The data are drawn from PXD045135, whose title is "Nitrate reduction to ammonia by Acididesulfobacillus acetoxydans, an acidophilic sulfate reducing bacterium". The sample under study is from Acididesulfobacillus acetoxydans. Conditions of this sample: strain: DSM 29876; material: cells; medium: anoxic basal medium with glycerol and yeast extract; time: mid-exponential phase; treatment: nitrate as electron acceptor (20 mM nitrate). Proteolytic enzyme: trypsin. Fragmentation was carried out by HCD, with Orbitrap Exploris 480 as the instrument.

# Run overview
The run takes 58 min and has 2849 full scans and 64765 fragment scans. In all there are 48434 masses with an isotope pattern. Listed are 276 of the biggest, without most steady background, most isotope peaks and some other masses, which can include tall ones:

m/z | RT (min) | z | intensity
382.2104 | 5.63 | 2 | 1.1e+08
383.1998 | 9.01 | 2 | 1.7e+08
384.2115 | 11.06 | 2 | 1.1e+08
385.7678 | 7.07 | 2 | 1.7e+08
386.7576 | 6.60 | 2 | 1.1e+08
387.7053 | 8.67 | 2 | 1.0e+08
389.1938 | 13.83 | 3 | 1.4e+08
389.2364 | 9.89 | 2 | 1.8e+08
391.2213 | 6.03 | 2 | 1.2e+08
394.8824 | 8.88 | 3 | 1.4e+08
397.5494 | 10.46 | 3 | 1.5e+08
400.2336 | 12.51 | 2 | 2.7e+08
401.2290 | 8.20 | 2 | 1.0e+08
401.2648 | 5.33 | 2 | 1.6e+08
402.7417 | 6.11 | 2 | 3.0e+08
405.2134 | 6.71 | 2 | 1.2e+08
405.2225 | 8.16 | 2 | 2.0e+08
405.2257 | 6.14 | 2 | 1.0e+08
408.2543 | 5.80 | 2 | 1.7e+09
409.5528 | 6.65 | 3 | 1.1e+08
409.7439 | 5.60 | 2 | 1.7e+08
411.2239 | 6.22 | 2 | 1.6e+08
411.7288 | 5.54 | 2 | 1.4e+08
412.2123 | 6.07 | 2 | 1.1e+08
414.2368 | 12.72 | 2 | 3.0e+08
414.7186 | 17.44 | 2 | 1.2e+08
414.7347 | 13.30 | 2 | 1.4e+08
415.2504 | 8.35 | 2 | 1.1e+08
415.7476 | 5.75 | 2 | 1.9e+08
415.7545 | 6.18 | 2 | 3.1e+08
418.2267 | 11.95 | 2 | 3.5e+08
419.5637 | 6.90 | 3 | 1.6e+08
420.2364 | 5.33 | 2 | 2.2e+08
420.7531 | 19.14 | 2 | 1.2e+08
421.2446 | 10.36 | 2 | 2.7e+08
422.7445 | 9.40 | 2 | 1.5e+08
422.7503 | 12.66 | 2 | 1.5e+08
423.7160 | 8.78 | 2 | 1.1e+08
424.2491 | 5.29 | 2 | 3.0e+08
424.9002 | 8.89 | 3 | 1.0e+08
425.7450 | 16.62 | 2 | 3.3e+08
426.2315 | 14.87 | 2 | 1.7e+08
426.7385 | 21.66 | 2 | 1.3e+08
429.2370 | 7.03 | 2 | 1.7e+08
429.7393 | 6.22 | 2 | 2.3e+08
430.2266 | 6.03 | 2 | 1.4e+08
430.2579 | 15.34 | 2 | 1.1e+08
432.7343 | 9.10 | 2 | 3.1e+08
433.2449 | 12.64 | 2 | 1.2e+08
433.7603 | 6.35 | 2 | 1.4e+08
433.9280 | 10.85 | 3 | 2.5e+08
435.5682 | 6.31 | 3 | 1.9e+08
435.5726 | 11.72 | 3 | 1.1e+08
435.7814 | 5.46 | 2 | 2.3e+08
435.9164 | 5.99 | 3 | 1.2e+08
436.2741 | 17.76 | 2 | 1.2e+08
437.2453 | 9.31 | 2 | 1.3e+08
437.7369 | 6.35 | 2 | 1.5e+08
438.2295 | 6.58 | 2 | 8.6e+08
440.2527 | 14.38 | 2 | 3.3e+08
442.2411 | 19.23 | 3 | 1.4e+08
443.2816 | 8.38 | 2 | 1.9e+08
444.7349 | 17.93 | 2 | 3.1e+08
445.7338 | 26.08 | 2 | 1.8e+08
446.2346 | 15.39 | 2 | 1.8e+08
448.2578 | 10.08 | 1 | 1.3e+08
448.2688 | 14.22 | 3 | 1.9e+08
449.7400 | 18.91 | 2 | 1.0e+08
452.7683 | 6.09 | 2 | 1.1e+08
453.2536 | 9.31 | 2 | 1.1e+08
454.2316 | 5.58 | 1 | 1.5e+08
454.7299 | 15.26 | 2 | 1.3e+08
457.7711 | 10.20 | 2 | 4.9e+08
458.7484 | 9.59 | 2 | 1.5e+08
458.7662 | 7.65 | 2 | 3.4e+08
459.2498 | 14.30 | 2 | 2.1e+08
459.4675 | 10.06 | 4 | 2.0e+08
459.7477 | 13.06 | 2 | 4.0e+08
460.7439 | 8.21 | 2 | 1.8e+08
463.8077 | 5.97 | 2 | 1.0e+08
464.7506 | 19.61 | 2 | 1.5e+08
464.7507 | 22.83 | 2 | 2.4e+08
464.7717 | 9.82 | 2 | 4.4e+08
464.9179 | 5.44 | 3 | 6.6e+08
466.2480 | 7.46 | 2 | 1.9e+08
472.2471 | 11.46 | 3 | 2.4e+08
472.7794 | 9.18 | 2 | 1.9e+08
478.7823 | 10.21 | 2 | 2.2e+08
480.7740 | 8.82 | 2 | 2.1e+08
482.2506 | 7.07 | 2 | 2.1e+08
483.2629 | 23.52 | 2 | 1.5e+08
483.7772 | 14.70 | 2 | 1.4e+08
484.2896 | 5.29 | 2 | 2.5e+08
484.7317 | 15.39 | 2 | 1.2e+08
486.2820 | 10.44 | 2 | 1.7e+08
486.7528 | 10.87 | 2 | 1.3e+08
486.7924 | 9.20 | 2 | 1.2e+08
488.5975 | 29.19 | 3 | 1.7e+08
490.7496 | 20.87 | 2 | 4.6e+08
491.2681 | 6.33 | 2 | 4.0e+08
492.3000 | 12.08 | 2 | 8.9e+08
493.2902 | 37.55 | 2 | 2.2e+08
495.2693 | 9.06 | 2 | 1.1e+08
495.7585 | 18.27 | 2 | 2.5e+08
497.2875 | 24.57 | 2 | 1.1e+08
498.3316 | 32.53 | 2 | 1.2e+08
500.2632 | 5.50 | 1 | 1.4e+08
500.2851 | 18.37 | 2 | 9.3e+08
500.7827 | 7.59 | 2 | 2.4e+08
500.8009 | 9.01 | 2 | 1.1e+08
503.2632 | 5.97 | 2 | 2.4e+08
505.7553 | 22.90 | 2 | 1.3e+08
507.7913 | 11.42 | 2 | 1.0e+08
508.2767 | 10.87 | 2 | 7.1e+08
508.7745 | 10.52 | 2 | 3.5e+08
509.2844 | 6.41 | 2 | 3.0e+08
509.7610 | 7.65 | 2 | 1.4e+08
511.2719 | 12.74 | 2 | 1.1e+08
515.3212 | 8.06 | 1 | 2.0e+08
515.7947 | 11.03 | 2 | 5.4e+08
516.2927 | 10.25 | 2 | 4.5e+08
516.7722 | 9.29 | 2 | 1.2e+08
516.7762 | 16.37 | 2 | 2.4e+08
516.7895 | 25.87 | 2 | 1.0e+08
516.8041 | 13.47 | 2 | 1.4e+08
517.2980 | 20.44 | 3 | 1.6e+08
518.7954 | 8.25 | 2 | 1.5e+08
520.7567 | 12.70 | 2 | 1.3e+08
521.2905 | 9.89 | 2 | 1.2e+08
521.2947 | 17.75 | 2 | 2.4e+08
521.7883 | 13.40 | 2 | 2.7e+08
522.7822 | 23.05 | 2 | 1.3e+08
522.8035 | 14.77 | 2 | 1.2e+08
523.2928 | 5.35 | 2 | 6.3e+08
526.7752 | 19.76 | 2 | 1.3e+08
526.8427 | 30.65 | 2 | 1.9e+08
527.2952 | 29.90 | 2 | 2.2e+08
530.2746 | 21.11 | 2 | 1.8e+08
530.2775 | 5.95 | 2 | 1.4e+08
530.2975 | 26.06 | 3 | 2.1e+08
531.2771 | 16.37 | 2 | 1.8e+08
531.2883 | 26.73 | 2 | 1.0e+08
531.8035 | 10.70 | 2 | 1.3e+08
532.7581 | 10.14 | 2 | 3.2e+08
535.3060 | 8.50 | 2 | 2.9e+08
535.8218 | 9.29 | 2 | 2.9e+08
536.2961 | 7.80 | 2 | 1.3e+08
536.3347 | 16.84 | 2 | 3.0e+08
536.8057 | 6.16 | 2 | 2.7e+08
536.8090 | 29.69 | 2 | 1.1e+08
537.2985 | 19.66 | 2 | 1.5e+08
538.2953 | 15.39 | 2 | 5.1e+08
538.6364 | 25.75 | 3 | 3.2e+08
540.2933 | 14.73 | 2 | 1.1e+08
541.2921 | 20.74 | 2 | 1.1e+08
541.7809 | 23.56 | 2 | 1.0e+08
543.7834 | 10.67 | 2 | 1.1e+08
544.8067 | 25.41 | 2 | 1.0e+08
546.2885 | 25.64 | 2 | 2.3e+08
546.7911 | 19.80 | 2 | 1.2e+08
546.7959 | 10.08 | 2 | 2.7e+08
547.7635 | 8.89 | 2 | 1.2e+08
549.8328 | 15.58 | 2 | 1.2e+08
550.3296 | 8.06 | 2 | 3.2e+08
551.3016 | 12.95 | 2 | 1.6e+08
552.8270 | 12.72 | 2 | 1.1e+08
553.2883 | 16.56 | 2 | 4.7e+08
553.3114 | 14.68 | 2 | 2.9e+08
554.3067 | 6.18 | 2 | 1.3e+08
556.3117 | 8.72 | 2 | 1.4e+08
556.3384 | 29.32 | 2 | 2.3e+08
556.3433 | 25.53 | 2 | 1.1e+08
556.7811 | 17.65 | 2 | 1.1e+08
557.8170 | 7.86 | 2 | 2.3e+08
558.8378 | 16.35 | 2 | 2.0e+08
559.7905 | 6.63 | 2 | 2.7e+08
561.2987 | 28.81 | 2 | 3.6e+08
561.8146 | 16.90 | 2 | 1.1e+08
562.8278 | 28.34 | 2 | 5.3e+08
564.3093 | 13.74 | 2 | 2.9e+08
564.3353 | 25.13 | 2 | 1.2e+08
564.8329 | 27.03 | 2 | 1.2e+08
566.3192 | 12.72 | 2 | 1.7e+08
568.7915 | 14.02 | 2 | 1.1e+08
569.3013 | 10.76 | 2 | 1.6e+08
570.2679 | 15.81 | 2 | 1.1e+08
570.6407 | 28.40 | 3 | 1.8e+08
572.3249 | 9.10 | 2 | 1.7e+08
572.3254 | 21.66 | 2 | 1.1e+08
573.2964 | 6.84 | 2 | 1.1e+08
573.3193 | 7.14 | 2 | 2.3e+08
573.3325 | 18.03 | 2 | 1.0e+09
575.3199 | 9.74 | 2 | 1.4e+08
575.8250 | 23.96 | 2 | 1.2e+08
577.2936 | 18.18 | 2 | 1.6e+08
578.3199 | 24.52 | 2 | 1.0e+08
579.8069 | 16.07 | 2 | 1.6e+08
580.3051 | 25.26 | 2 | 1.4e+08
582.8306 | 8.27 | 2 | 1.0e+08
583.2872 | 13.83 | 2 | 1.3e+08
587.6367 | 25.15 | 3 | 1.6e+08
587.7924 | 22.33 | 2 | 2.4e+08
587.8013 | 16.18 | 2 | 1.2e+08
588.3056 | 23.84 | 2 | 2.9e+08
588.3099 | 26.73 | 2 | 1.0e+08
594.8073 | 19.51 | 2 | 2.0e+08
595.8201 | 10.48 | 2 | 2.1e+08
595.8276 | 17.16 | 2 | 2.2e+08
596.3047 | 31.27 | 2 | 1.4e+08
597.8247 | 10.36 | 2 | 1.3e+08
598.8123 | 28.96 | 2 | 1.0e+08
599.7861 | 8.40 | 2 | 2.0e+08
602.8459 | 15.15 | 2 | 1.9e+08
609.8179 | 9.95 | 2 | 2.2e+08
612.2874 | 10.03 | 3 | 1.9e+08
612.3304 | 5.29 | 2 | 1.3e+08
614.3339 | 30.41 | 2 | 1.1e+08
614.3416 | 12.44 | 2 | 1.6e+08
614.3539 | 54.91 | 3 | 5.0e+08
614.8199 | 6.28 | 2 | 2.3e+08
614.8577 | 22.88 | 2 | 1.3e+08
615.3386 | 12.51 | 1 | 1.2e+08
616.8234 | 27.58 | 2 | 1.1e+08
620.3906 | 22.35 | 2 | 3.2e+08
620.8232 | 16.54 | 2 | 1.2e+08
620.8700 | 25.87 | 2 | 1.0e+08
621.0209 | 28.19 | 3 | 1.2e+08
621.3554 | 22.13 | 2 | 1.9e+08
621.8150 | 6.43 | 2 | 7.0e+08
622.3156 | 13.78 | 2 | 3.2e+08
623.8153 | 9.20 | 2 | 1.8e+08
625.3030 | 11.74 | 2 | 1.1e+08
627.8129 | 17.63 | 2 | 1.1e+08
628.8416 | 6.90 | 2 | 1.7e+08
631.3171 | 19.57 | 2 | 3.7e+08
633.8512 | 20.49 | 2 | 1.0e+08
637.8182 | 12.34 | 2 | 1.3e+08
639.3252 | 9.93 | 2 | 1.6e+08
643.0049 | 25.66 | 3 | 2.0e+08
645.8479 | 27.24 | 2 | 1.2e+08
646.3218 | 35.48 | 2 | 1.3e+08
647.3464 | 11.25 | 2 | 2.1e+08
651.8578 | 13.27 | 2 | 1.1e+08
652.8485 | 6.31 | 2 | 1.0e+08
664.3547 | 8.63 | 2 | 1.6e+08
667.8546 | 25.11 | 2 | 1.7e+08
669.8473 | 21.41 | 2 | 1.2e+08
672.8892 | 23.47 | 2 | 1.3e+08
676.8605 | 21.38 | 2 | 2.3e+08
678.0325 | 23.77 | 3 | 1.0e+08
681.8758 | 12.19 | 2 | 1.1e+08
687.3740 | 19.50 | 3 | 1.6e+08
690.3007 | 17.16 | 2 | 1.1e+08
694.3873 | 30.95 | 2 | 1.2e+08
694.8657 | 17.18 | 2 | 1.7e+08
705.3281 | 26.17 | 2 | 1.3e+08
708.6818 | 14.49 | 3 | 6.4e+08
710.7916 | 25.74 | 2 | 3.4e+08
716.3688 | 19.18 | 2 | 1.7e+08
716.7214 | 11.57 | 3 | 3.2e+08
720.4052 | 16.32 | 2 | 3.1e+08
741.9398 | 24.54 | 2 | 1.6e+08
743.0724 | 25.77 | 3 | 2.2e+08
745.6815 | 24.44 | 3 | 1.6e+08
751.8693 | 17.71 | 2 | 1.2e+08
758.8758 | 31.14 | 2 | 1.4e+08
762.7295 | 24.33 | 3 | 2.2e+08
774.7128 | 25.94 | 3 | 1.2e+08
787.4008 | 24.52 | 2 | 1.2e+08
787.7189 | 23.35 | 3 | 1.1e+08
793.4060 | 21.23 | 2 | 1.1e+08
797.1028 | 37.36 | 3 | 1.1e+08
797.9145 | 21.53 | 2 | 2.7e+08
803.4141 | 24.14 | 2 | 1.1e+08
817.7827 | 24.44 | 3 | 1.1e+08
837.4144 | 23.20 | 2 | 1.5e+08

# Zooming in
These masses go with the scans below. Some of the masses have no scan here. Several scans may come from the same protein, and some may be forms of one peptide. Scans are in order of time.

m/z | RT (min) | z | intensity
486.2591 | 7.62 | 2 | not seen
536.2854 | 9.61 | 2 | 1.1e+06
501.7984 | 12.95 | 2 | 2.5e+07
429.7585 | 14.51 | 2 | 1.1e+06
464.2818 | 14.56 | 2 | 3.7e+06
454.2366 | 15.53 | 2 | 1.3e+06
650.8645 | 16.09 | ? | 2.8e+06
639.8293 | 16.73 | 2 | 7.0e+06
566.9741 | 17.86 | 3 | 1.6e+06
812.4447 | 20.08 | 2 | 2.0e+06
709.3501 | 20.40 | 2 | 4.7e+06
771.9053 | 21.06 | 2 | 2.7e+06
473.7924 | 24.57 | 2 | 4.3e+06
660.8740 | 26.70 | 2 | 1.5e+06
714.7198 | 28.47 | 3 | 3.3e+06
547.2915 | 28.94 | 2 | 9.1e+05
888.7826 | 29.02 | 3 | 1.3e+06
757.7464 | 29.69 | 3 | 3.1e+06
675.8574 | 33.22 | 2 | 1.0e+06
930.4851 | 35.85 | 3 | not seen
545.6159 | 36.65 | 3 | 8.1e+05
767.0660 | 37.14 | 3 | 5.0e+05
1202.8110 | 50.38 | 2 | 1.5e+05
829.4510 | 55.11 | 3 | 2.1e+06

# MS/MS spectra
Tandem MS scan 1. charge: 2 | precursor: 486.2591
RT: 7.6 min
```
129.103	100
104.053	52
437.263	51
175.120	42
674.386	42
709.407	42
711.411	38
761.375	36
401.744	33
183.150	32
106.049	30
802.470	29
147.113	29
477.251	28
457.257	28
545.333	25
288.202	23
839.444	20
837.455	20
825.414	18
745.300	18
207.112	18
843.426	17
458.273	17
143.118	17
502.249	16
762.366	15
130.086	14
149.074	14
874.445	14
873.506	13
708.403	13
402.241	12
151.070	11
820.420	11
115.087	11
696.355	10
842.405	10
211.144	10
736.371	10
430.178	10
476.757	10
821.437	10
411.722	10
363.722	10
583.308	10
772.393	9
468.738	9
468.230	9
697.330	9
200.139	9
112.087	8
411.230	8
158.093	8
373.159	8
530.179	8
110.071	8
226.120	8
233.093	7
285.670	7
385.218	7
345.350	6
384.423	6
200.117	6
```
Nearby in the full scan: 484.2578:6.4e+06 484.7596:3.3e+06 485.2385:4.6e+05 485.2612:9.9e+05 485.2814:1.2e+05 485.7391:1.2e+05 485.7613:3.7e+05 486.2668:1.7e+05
Best candidate: unassigned

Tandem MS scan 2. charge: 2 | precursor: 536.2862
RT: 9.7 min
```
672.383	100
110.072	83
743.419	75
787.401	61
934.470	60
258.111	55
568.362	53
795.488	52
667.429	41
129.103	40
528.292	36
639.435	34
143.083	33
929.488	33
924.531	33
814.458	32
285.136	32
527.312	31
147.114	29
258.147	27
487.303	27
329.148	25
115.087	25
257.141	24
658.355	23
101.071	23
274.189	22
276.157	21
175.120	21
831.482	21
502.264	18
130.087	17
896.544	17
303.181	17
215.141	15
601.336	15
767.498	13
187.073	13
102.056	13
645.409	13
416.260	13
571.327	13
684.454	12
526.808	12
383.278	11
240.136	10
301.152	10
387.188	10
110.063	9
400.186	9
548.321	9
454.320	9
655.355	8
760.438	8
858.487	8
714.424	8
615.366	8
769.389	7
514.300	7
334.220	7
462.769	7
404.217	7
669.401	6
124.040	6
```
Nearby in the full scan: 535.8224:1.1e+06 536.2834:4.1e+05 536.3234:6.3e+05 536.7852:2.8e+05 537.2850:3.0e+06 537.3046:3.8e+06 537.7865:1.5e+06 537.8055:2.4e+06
Best candidate: AADAAGQALGAR
Match confidence: confident, 99%
Source protein: O-antigen ligase-related protein (DEACI_0241, A0A8S0Y1L6)
Peak annotations: y1 175.12; y3 303.18; y4 416.26; y5 487.30; y6 615.37; y7 672.38; y8 743.42; y9 814.46; y10 929.49; b2 143.08; b3 258.11; b4 329.15; b5 400.19; b9 769.39; y7-NH3 655.36; a2 115.09; a4 301.15; imm Q 101.07

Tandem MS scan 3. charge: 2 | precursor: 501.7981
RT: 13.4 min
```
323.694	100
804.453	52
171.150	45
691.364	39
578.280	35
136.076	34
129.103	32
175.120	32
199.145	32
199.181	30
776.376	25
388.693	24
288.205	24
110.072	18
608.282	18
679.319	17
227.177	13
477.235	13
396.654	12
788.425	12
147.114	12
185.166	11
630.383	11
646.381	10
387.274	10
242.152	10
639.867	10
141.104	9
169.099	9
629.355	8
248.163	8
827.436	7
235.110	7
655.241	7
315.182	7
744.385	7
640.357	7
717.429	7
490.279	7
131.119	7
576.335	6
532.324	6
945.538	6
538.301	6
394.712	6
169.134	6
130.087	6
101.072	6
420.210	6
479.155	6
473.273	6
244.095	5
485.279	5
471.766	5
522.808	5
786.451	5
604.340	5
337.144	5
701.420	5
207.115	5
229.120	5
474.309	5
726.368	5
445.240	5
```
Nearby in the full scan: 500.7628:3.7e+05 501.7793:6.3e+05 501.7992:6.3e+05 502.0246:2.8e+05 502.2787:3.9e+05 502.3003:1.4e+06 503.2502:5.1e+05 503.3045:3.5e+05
Best candidate: VVILTGSGEK
Match confidence: confident, 99%
Source protein: short-chain-enoyl-CoA hydratase (DEACI_2589, A0A8S0W3R2)
Peak annotations: y1 147.11; y4 420.21; y5 477.24; y6 578.28; y7 691.36; y8 804.45; b2 199.15; y1-H2O 129.10; y1-NH3 130.09; y8-H2O 786.45; a2 171.15

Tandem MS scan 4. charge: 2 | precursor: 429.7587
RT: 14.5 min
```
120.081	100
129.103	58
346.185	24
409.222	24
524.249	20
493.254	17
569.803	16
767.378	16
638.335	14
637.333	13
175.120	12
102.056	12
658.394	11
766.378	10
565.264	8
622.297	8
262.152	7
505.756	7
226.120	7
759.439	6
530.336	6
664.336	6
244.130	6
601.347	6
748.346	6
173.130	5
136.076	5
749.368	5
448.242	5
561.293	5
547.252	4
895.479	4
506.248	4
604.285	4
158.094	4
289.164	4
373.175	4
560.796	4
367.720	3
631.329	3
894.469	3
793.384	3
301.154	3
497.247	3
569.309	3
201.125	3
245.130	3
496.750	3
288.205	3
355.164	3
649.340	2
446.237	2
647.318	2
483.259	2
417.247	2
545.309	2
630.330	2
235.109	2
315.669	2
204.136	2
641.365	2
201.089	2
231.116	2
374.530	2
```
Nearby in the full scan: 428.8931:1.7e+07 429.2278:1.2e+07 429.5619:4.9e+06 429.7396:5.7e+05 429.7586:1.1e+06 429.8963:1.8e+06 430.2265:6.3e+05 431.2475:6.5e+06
Best candidate: VTQLELR
Match confidence: fairly confident, 90%
Source protein: Bacterial regulatory proteins, tetR family (DEACI_1575, A0A8S0X5G6)
Peak annotations: y1 175.12; y2 288.21; y3 417.25; y4 530.34; y5 658.39; y6 759.44; b2 201.13; y1-NH3 158.09; y5-NH3 641.37; a2 173.13; imm E 102.06
Probably mixed in: KGDTYVEFGGGR, 3+, precursor 429.21. Ions: y3 289.16; b3 301.15; y4 346.19; y5 493.25; b5 565.26; y6 622.30; b6 664.34; b7 793.38

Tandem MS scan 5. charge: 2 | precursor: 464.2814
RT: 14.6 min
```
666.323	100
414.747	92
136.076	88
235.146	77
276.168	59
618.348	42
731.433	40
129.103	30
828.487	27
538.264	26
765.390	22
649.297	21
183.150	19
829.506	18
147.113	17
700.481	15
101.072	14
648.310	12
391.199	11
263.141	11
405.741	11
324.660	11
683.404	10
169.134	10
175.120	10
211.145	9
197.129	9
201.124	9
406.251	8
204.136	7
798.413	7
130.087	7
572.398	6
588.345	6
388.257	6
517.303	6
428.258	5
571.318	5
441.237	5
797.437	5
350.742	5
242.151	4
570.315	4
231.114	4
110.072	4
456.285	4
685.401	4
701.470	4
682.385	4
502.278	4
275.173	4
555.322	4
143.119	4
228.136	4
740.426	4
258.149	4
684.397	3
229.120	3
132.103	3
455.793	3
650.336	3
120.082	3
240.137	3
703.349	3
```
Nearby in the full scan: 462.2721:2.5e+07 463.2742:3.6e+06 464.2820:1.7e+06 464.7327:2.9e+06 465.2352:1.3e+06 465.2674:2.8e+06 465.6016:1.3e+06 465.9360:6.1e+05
Best candidate: VPLTELQK
Match confidence: confident, 99%
Source protein: M42 glutamyl aminopeptidase protein (DEACI_1929, A0A8S0Y2W0)
Peak annotations: y1 147.11; y2 275.17; y3 388.26; y4 517.30; y5 618.35; y6 731.43; y7 828.49; y7++ 414.75; b2 197.13; y1-H2O 129.10; y1-NH3 130.09; y2-NH3 258.15; y7-H2O++ 405.74; a2 169.13; int(PLTE) 441.24; int(PLTELQ) 682.39; imm Q 101.07
Probably mixed in: YVQFDTR, 2+, precursor 464.73. Ions: y1 175.12; b2 263.14; y2 276.17; b3 391.20; y4 538.26; y5 666.32; y6 765.39

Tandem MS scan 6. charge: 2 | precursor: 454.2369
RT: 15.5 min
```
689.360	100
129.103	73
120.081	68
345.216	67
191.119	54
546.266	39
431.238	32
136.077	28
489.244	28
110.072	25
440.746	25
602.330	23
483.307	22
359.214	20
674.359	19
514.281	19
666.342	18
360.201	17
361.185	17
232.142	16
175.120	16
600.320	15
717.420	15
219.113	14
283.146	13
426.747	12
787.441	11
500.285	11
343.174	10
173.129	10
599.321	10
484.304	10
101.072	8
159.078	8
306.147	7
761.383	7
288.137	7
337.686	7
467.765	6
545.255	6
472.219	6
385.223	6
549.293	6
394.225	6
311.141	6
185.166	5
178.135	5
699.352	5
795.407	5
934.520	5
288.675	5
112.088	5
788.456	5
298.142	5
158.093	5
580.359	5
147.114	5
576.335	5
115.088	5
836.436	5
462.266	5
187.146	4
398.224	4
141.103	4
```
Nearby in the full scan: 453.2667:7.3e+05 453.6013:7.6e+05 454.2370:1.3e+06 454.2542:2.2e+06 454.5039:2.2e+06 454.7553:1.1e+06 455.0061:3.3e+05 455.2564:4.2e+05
Best candidate: AFSLQGER
Match confidence: confident, 98%
Source protein: O-antigen ligase-related protein (DEACI_0241, A0A8S0Y1L6)
Peak annotations: y1 175.12; y3 361.19; y4 489.24; y5 602.33; y6 689.36; y7 836.44; b2 219.11; b3 306.15; y1-NH3 158.09; y3-H2O 343.17; y4-NH3 472.22; b3-H2O 288.14; a2 191.12; imm Q 101.07; imm R-NH3 112.09; imm F 120.08
Probably mixed in: LVRNPHYFLKDAQGR, 4+, precursor 454.25. Ions: y2 232.14; y3 360.20; y4 431.24; b4 483.31; y5 546.27; b5 580.36; y6 674.36; b6 717.42; y7 787.44; y8 934.52

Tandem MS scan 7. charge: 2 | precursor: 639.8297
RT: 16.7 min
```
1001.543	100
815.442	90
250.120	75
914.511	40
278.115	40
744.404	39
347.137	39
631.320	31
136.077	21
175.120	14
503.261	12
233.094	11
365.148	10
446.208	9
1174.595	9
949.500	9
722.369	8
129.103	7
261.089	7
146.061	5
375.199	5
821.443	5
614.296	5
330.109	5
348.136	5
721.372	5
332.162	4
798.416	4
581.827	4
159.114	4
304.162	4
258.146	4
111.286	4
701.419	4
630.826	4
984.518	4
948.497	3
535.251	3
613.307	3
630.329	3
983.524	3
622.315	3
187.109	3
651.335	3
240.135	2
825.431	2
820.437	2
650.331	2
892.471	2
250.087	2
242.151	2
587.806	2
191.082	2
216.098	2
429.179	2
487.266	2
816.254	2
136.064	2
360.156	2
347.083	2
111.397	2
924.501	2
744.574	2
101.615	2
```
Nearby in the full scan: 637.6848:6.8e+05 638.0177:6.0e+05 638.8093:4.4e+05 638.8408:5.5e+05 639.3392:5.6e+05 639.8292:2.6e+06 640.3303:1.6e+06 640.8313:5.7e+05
Best candidate: NYSVALQQAER
Match confidence: confident, 99%
Source protein: O-antigen ligase-related protein (DEACI_0241, A0A8S0Y1L6)
Peak annotations: y1 175.12; y2 304.16; y3 375.20; y4 503.26; y5 631.32; y6 744.40; y7 815.44; y8 914.51; y9 1001.54; b2 278.12; b3 365.15; b5 535.25; y5-H2O 613.31; y5-NH3 614.30; y7-NH3 798.42; y9-H2O 983.52; y9-NH3 984.52; b2-NH3 261.09; b3-H2O 347.14; b4-H2O 446.21; b6-H2O 630.33; a2 250.12; precursor-H2O++ 630.83; int(SV-CO) 159.11; int(SV) 187.11; int(SVA-H2O) 240.14; int(LQ) 242.15; int(SVA) 258.15; imm Y 136.08
Probably mixed in: GASLGAVAYSPQR, 2+, precursor 638.84. Ions: b3 216.10; y4 487.27; y5 650.33; y7 820.44; y9 948.50

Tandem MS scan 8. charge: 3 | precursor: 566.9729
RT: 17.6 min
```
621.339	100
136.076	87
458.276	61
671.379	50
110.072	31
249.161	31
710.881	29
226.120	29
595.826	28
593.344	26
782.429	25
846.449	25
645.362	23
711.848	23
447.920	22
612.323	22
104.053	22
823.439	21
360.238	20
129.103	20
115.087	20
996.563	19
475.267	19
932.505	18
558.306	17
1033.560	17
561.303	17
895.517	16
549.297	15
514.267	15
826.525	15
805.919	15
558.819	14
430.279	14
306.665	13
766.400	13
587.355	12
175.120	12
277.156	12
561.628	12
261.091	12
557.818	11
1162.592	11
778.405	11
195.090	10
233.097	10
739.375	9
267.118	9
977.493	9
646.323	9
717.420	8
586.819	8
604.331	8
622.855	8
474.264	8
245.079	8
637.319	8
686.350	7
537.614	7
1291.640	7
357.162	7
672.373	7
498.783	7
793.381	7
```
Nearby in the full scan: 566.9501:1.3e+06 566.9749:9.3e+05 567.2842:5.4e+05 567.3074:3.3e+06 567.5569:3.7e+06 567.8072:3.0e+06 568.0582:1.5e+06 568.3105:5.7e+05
Best candidate: no confident match
Several fragments fit a peptide of similar m/z: RSTIYPQMVGHTIAVHDGRK, 4+, precursor 567.31. Ions: y3 360.24; y5 612.32; b5 621.34; y7 782.43; b7 846.45; b8 977.49; y9 996.56

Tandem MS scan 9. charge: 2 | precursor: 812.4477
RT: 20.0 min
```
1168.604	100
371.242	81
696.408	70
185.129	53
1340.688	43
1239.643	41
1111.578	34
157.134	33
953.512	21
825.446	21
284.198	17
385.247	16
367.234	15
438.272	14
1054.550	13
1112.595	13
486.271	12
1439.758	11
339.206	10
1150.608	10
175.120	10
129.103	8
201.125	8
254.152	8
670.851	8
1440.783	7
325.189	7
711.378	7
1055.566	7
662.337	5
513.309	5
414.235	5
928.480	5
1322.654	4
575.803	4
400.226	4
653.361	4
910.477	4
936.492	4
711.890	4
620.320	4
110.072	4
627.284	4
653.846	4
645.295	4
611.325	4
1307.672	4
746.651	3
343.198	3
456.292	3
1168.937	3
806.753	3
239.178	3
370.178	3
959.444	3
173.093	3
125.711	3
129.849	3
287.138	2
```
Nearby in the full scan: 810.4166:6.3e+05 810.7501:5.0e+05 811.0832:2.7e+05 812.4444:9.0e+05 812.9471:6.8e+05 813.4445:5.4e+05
Best candidate: AIVTAGGTQEPIDPVR
Match confidence: confident, 99%
Source protein: Coenzyme A biosynthesis bifunctional protein CoaBC (coaBC, A0A8S0X0Y0)
Peak annotations: y1 175.12; y3 371.24; y4 486.27; y6 696.41; y7 825.45; y8 953.51; y9 1054.55; y10 1111.58; y11 1168.60; y12 1239.64; y12++ 620.32; y13 1340.69; y13++ 670.85; y14 1439.76; b2 185.13; b3 284.20; b4 385.25; b6 513.31; b10 928.48; y8-NH3 936.49; y11-H2O++ 575.80; y12-H2O++ 611.33; y13-NH3++ 662.34; y14-H2O++ 711.38; b4-H2O 367.23; b5-H2O 438.27; b8-H2O 653.36; b10-H2O 910.48; a2 157.13; int(TA) 173.09; int(VT) 201.13; int(GTQ) 287.14

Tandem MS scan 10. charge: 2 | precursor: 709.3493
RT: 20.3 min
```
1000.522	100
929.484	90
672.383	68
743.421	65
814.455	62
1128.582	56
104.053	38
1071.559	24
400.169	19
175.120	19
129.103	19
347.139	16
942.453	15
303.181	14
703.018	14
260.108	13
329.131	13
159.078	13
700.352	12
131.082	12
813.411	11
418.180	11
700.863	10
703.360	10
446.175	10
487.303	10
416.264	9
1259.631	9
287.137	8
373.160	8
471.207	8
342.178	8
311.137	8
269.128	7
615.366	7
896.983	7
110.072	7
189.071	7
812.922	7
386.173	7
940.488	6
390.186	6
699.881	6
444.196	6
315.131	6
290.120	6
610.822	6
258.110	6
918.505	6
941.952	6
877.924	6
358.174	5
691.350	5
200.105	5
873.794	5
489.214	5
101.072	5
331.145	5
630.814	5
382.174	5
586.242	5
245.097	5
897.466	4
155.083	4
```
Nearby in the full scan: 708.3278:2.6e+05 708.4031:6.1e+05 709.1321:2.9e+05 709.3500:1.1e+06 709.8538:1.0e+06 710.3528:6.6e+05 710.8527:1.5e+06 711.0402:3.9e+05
Against scan 2, this peptide measures about 346.13 Da heavier. The peaks in common include scan 2's y3, y4, y5, y6, y7, y8, y9 and y10. Moved by the same mass: that scan's b2 to 489.21 (b6 here).
Best candidate: SAMGAADAAGQALGAR
Match confidence: confident, 99%
Source protein: O-antigen ligase-related protein (DEACI_0241, A0A8S0Y1L6)
Peak annotations: y1 175.12; y3 303.18; y4 416.26; y5 487.30; y6 615.37; y7 672.38; y8 743.42; y9 814.46; y10 929.48; y11 1000.52; y12 1071.56; y13 1128.58; y14 1259.63; b2 159.08; b3 290.12; b4 347.14; b5 418.18; b6 489.21; b4-H2O 329.13; b5-H2O 400.17; b6-H2O 471.21; b7-H2O 586.24; a2 131.08; a5 390.19; precursor-H2O++ 700.35; int(MG) 189.07; int(QA) 200.11; int(AAD) 258.11; int(AMG) 260.11; int(GAAD) 315.13; int(AMGA) 331.15; imm Q 101.07; imm M 104.05

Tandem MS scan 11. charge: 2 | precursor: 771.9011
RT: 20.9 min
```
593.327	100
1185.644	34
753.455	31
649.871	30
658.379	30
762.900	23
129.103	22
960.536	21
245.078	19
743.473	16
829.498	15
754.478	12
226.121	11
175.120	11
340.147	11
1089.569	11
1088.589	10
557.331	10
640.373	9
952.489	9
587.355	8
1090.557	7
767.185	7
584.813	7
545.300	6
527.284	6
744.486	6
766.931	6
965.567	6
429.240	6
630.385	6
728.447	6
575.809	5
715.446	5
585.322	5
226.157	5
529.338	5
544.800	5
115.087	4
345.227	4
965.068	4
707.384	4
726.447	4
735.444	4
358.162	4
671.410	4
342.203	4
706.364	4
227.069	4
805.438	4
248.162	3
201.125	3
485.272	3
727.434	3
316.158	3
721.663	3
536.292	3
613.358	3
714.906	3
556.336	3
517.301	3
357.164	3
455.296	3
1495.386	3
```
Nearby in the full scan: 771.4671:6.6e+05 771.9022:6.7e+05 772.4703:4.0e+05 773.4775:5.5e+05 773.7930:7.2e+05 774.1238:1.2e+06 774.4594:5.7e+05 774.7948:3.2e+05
Best candidate: EDLPQMNKLEVAR
Match confidence: confident, 99%
Source protein: Coenzyme A biosynthesis bifunctional protein CoaBC (coaBC, A0A8S0X0Y0)
Peak annotations: y1 175.12; y3 345.23; y5 587.36; y6 715.45; y7 829.50; y8 960.54; y9 1088.59; y9++ 544.80; y10 1185.64; y10++ 593.33; y11++ 649.87; y12++ 707.38; b2 245.08; b3 358.16; y9-NH3++ 536.29; y10-NH3++ 584.81; b2-H2O 227.07; b3-H2O 340.15; precursor-H2O++ 762.90; int(PQ) 226.12; int(LEV) 342.20; int(PQM) 357.16; int(NKLE) 485.27; y9++ 13C 545.30

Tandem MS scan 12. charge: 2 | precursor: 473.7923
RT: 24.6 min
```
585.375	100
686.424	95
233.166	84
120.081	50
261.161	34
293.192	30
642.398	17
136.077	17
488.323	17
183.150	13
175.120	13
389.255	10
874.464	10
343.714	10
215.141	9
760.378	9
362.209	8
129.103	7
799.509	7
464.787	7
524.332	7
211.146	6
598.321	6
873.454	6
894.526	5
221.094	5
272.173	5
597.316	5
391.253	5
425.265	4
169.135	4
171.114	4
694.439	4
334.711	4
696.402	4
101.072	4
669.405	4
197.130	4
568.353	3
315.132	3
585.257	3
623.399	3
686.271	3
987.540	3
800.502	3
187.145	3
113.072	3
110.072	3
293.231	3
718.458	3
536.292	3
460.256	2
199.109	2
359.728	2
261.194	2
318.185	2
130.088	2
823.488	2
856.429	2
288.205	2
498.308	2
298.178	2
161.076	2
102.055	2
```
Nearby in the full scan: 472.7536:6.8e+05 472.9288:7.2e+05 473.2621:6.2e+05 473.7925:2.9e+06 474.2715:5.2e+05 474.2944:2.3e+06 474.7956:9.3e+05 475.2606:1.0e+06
Best candidate: FITPVTLR
Match confidence: confident, 99%
Source protein: Coenzyme A biosynthesis bifunctional protein CoaBC (coaBC, A0A8S0X0Y0)
Peak annotations: y1 175.12; y2 288.21; y3 389.26; y4 488.32; y5 585.38; y5++ 293.19; y6 686.42; y6++ 343.71; y7 799.51; b2 261.16; b3 362.21; y5-NH3 568.35; y6-H2O++ 334.71; y7-H2O++ 391.25; a2 233.17; precursor-H2O++ 464.79; int(PV-CO) 169.14; int(TP-CO) 171.11; int(IT-CO) 187.15; int(PV) 197.13; int(TP) 199.11; int(IT) 215.14; int(TPV) 298.18; imm F 120.08
Probably mixed in: VGEQIAEAVVLHR, 3+, precursor 474.27. Ions: y3 425.27; y4 524.33; b6 598.32; y5 623.40; y6 694.44; y7 823.49; y8 894.53

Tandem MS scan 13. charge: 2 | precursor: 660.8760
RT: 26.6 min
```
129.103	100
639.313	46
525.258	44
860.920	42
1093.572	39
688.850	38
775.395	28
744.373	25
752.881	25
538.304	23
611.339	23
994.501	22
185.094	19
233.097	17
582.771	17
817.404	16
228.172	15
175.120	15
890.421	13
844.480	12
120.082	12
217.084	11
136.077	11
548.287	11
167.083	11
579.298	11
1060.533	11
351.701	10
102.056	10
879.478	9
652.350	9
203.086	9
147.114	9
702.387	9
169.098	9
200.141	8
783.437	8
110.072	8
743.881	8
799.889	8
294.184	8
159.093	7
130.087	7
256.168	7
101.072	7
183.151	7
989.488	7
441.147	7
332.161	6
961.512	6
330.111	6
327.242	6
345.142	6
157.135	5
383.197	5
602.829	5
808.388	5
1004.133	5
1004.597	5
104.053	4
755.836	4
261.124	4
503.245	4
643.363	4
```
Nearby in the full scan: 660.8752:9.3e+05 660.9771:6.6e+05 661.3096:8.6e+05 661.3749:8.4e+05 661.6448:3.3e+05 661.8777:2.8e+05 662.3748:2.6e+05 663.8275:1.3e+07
Best candidate: VKVDNLNPFFK
Match confidence: confident, 99%
Source protein: O-antigen ligase-related protein (DEACI_0241, A0A8S0Y1L6)
Peak annotations: y1 147.11; y2 294.18; y4 538.30; y5 652.35; y7 879.48; y8 994.50; y9 1093.57; y10++ 611.34; b2 228.17; b3 327.24; b7 783.44; y1-H2O 129.10; y1-NH3 130.09; y10-NH3++ 602.83; imm F 120.08

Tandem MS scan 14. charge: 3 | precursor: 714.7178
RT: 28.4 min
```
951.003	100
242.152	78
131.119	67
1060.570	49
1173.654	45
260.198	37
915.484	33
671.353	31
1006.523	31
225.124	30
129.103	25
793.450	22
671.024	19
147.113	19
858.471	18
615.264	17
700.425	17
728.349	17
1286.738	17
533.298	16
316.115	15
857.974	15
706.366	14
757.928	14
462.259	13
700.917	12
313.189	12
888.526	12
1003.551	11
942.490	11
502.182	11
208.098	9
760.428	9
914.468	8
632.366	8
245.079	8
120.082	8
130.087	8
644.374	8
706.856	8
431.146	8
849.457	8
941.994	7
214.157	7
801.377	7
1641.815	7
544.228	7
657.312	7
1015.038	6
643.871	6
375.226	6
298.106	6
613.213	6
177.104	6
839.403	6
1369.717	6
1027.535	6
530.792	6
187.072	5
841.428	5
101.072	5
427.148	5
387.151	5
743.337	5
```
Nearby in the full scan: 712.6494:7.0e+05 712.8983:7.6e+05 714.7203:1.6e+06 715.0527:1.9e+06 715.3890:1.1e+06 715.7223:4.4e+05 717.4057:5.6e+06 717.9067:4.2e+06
Best candidate: LQADEADLLLGDKQVASDLK
Match confidence: confident, 99%
Source protein: O-antigen ligase-related protein (DEACI_0241, A0A8S0Y1L6)
Peak annotations: y1 147.11; y2 260.20; y3 375.23; y4 462.26; y5 533.30; y6 632.37; y7 760.43; y8 888.53; y9 1003.55; y10 1060.57; y10++ 530.79; y11 1173.65; y12 1286.74; y12++ 643.87; y13++ 700.43; y14++ 757.93; y15++ 793.45; y16++ 857.97; y17++ 915.48; y18++ 951.00; y19++ 1015.04; b2 242.15; b3 313.19; y1-H2O 129.10; y1-NH3 130.09; y16-NH3++ 849.46; y18-H2O++ 941.99; y18-NH3++ 942.49; y19-NH3++ 1006.52; b2-NH3 225.12; a2 214.16; int(AD) 187.07; int(DE) 245.08; int(ADE-H2O) 298.11; int(ADE) 316.12; int(ADEA) 387.15; int(DEAD) 431.15; imm Q 101.07; y12++ 13C 644.37; y16++ 13C 858.47

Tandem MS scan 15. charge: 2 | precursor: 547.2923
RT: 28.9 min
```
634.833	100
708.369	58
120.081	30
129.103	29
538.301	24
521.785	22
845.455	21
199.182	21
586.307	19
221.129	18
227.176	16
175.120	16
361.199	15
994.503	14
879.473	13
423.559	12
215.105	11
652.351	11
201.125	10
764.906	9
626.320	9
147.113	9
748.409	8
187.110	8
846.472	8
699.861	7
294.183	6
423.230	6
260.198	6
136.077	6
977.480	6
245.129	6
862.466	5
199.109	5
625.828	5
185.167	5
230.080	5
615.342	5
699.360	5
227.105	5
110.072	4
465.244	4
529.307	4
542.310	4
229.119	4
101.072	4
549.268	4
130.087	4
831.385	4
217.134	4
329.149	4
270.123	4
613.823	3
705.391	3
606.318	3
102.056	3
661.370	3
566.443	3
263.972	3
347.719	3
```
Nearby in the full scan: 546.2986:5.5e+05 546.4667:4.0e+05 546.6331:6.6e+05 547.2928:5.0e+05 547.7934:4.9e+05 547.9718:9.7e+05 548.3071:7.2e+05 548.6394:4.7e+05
Relative to scan 13, the neutral mass is about 227.17 Da lighter. The peaks in common include scan 13's y1, y2, y4, y5, y7 and y8.
Best candidate: VDNLNPFFK
Match confidence: confident, 99%
Source protein: O-antigen ligase-related protein (DEACI_0241, A0A8S0Y1L6)
Peak annotations: y1 147.11; y2 294.18; y4 538.30; y5 652.35; y7 879.47; y8 994.50; b2 215.11; b3 329.15; y1-H2O 129.10; y1-NH3 130.09; y6-NH3 748.41; y7-NH3 862.47; y8-NH3 977.48; a2 187.11; imm F 120.08

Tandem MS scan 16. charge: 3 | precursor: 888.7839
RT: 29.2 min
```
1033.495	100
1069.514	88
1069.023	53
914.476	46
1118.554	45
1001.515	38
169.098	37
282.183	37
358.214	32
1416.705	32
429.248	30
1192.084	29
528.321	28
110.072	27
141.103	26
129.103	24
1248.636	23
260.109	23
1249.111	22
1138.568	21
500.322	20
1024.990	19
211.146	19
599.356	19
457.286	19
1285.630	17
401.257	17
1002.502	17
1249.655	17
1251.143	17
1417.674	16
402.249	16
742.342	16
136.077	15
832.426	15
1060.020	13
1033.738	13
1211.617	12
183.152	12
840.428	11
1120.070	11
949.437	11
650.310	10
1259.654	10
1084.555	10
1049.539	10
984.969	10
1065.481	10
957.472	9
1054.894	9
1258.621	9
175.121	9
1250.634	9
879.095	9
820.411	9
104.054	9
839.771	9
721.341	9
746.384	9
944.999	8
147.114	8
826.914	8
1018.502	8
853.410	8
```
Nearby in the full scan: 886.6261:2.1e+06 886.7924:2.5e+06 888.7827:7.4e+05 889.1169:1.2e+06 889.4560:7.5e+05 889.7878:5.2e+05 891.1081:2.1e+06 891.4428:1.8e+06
Best candidate: APLFVAPAMNHVMFHSPATQDNLR
Match confidence: confident, 99%
Source protein: Coenzyme A biosynthesis bifunctional protein CoaBC (coaBC, A0A8S0X0Y0)
Peak annotations: y1 175.12; y3 402.25; y6 746.38; y8 914.48; y9 1001.52; y10 1138.57; y11 1285.63; y12 1416.71; y14++ 826.91; y16++ 949.44; y17++ 984.97; y18++ 1033.50; y19++ 1069.02; y20++ 1118.55; y21++ 1192.08; y22++ 1248.64; b2 169.10; b3 282.18; b4 429.25; b5 528.32; b6 599.36; b15++ 832.43; y18-NH3++ 1024.99; y19-H2O++ 1060.02; a2 141.10; a4 401.26; int(PL-CO) 183.15; int(PL) 211.15; int(PLF) 358.21; int(PLFV) 457.29; int(PAMNHV) 650.31; imm M 104.05; imm H 110.07

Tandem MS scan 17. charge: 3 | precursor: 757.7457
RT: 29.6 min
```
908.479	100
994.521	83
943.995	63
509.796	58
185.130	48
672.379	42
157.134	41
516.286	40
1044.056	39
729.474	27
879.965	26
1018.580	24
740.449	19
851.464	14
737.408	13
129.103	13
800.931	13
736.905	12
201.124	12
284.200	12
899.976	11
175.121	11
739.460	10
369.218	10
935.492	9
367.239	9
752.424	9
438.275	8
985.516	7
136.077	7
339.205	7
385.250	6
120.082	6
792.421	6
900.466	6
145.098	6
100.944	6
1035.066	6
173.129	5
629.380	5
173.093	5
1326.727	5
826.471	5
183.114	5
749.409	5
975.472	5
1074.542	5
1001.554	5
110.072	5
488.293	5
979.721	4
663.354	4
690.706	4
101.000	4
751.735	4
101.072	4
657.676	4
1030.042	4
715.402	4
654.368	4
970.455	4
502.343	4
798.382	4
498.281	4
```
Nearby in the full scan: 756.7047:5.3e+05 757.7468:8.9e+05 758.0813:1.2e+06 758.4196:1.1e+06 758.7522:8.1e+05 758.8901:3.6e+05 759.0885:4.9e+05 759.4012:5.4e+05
Relative to scan 9, this peptide measures about 647.33 Da heavier. Recurring here: that scan's b2, b3, b4 and y1. Shifted by that mass, divided by the ion's charge: scan 9's y3 to 1018.58 (y8 here), y12++ to 944.00 (y17++ here), y13++ to 994.52 (y18++ here).
Best candidate: AIVTAGGTQEPIDPVRYLTNR
Match confidence: confident, 99%
Source protein: Coenzyme A biosynthesis bifunctional protein CoaBC (coaBC, A0A8S0X0Y0)
Peak annotations: y1 175.12; y8 1018.58; y8++ 509.80; y11++ 672.38; y12++ 736.91; y13++ 800.93; y14++ 851.46; y15++ 879.97; y16++ 908.48; y17++ 944.00; y18++ 994.52; y18+++ 663.35; y19++ 1044.06; b2 185.13; b3 284.20; b4 385.25; y8-NH3 1001.55; y11-NH3 1326.73; y13-NH3++ 792.42; y17-NH3++ 935.49; y18-H2O++ 985.52; b4-H2O 367.24; b5-H2O 438.28; a2 157.13; precursor-H2O+++ 751.74; int(TA-CO) 145.10; int(TA) 173.09; int(VT-CO) 173.13; int(VT-H2O) 183.11; int(VT) 201.12; int(PVRYL) 629.38; imm Q 101.07; imm Y 136.08; y12++ 13C 737.41

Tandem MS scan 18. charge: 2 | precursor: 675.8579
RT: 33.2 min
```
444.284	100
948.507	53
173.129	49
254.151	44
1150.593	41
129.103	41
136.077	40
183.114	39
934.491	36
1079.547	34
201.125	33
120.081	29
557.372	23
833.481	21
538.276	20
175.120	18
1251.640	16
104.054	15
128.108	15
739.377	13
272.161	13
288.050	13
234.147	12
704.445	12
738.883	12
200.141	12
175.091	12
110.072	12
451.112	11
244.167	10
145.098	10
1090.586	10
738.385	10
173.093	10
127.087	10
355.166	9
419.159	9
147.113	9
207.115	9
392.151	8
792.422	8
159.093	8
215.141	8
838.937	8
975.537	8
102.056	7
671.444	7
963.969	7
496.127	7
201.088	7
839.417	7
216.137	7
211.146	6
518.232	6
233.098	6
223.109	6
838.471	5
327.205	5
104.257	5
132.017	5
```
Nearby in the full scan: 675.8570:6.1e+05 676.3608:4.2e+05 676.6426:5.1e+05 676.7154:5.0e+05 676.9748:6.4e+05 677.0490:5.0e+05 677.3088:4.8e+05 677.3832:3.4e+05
Best candidate: VTAMDEFLPLSK
Match confidence: confident, 99%
Source protein: M42 glutamyl aminopeptidase protein (DEACI_1929, A0A8S0Y2W0)
Peak annotations: y1 147.11; y2 234.15; y4 444.28; y5 557.37; y6 704.45; y7 833.48; y8 948.51; y9 1079.55; y10 1150.59; y11 1251.64; b2 201.13; b3 272.16; b5 518.23; y1-H2O 129.10; y2-H2O 216.14; b2-H2O 183.11; b3-H2O 254.15; a2 173.13; a3 244.17; int(TA-CO) 145.10; int(TA) 173.09; int(LP) 211.15; int(DEF) 392.15; int(TAMD) 419.16; imm E 102.06; imm M 104.05; imm F 120.08

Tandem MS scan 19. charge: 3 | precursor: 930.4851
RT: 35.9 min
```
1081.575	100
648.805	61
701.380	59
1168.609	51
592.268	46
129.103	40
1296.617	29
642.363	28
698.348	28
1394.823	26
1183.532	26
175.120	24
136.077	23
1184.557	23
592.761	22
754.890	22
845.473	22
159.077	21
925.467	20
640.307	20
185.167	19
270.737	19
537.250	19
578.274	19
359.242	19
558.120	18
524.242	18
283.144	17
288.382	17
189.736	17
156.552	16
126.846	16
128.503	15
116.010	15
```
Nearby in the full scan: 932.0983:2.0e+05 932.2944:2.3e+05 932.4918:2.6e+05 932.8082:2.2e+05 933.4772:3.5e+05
Best candidate: EEWRGDQPGQLVLLSPDNLPADLAR
Match confidence: fairly confident, 90%
Source protein: M42 glutamyl aminopeptidase protein (DEACI_1929, A0A8S0Y2W0)
Peak annotations: y1 175.12; y3 359.24; y6 642.36; y10 1081.58; y11 1168.61; b10 1183.53; b10++ 592.27; b11 1296.62; b11++ 648.81; b12++ 698.35; b13++ 754.89; b11-NH3++ 640.31; int(QPG) 283.14

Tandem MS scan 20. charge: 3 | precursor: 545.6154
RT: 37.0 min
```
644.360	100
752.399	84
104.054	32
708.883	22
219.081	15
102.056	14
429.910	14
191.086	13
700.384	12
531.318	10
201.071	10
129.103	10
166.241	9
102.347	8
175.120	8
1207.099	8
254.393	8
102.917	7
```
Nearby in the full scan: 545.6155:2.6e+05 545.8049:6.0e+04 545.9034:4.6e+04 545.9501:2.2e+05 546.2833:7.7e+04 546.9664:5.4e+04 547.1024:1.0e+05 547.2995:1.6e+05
Best candidate: MSEPEEIVRFLER
Match confidence: fairly confident, 90%
Source protein: Coenzyme A biosynthesis bifunctional protein CoaBC (coaBC, A0A8S0X0Y0)
Peak annotations: y1 175.12; y8++ 531.32; y10++ 644.36; y10+++ 429.91; y11++ 708.88; y12++ 752.40; b2 219.08; b2-H2O 201.07; a2 191.09; imm E 102.06; imm M 104.05

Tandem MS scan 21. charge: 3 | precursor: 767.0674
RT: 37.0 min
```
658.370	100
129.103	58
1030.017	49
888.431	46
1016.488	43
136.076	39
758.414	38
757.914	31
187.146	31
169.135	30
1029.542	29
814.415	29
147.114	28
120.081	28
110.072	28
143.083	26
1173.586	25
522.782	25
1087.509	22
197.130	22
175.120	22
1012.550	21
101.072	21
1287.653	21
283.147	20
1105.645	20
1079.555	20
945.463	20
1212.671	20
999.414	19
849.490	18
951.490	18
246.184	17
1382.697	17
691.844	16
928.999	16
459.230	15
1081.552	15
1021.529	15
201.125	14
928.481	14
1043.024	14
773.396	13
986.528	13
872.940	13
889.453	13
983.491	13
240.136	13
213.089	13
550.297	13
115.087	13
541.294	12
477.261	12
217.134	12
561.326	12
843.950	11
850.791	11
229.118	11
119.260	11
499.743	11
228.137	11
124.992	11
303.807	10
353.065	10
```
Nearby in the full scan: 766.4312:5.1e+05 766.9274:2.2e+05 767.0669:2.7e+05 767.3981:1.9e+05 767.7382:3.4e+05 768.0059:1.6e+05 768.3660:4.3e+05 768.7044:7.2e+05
Best candidate: AAVSDIDRAISLAQDDPSLWR
Match confidence: confident, 99%
Source protein: O-antigen ligase-related protein (DEACI_0241, A0A8S0Y1L6)
Peak annotations: y1 175.12; y4 561.33; y5 658.37; y6 773.40; y7 888.43; y8 1016.49; y9 1087.51; y11 1287.65; y16++ 928.48; y18++ 1029.54; b2 143.08; b10 1012.55; b11++ 550.30; b12 1212.67; y8-H2O++ 499.74; y12-H2O 1382.70; b11-H2O 1081.55; b11-H2O++ 541.29; a2 115.09; imm Q 101.07

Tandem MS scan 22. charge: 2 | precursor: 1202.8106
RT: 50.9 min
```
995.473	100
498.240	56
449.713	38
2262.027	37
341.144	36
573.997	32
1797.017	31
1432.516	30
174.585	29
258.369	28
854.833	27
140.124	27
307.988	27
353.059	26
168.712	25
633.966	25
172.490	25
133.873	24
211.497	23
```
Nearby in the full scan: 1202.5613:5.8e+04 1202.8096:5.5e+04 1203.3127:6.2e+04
Best candidate: unidentified

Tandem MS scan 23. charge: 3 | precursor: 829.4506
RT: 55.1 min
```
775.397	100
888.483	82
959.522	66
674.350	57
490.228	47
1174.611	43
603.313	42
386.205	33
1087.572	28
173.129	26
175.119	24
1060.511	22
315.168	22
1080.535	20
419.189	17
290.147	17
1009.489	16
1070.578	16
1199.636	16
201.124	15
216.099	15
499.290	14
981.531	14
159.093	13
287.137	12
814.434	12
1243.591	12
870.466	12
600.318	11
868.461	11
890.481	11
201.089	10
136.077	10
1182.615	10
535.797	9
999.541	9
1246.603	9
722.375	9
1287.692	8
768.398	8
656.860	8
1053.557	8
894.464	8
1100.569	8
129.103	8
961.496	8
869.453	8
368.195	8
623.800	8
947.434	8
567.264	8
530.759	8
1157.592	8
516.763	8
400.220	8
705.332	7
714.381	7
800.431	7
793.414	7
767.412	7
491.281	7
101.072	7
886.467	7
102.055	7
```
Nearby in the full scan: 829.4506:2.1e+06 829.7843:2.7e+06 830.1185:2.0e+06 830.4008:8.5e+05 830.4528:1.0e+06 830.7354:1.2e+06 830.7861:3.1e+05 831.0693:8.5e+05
Best candidate: SLNALNTATLAELSQALTALAEDR
Match confidence: confident, 99%
Source protein: short-chain-enoyl-CoA hydratase (DEACI_2589, A0A8S0W3R2)
Peak annotations: y1 175.12; y2 290.15; y3 419.19; y4 490.23; y5 603.31; y6 674.35; y7 775.40; y8 888.48; y9 959.52; y10 1087.57; y11 1174.61; y12 1287.69; y23+++ 800.43; b2 201.12; b3 315.17; b4 386.21; b5 499.29; b7 714.38; b9 886.47; b12 1199.64; y8-H2O 870.47; y11-NH3 1157.59; b4-H2O 368.20; b8-H2O 767.41; b8-NH3 768.40; b9-H2O 868.46; b11-NH3 1053.56; b12-NH3 1182.62; a2 173.13; int(AE) 201.09; int(NT) 216.10; int(NTA) 287.14; int(ALNT) 400.22; imm Q 101.07; imm E 102.06
Probably mixed in: IPENPHDSAVWYADTAAEFEVK, 3+, precursor 830.40. Ions: y6 722.38; y7 793.41; y8 894.46; y9 1009.49; b10 1060.51; y11 1243.59

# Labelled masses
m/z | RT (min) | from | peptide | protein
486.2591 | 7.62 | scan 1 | not assigned | -
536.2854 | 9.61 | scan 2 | AADAAGQALGAR | O-antigen ligase-related protein (A0A8S0Y1L6)
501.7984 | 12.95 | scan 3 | VVILTGSGEK | short-chain-enoyl-CoA hydratase (A0A8S0W3R2)
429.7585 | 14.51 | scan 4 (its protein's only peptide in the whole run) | VTQLELR | Bacterial regulatory proteins, tetR family (A0A8S0X5G6) (rests on one peptide)
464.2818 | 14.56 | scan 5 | VPLTELQK | M42 glutamyl aminopeptidase protein (A0A8S0Y2W0)
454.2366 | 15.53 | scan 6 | AFSLQGER | O-antigen ligase-related protein (A0A8S0Y1L6)
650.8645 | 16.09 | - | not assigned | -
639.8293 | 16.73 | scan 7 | NYSVALQQAER | O-antigen ligase-related protein (A0A8S0Y1L6)
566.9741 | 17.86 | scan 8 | not assigned | -
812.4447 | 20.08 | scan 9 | AIVTAGGTQEPIDPVR | coaBC
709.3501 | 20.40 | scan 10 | SAMGAADAAGQALGAR | O-antigen ligase-related protein (A0A8S0Y1L6)
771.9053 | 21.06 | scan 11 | EDLPQMNKLEVAR | coaBC
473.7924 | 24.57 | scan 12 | FITPVTLR | coaBC
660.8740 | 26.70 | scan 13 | VKVDNLNPFFK | O-antigen ligase-related protein (A0A8S0Y1L6)
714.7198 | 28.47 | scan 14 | LQADEADLLLGDKQVASDLK | O-antigen ligase-related protein (A0A8S0Y1L6)
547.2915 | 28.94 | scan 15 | VDNLNPFFK | O-antigen ligase-related protein (A0A8S0Y1L6)
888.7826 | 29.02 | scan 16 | APLFVAPAMNHVMFHSPATQDNLR | coaBC
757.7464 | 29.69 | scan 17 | AIVTAGGTQEPIDPVRYLTNR | coaBC
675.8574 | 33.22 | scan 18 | VTAMDEFLPLSK | M42 glutamyl aminopeptidase protein (A0A8S0Y2W0)
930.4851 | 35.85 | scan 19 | EEWRGDQPGQLVLLSPDNLPADLAR | M42 glutamyl aminopeptidase protein (A0A8S0Y2W0)
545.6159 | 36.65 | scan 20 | MSEPEEIVRFLER | coaBC
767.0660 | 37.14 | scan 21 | AAVSDIDRAISLAQDDPSLWR | O-antigen ligase-related protein (A0A8S0Y1L6)
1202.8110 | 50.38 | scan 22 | not assigned | -
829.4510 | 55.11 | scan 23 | SLNALNTATLAELSQALTALAEDR | short-chain-enoyl-CoA hydratase (A0A8S0W3R2)

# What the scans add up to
- Scans 2, 6, 7, 10, 13, 14, 15 and 21: 8 peptides of O-antigen ligase-related protein (DEACI_0241, A0A8S0Y1L6). These scans cover residues 468-475, 565-591, 625-645, 717-727 and 744-763 of its 820 residues.
- Scans 3 and 23: 2 peptides of short-chain-enoyl-CoA hydratase (DEACI_2589, A0A8S0W3R2). These scans cover residues 25-48 and 52-61 of its 261 residues.
- Scans 5, 18 and 19: 3 peptides of M42 glutamyl aminopeptidase protein (DEACI_1929, A0A8S0Y2W0). These scans cover residues 296-303, 594-618 and 683-694 of its 771 residues.
- Scans 9, 11, 12, 16, 17 and 20: 6 peptides of Coenzyme A biosynthesis bifunctional protein CoaBC (coaBC, A0A8S0X0Y0). These scans cover residues 45-52, 115-138, 165-177, 190-210 and 374-386 of its 402 residues.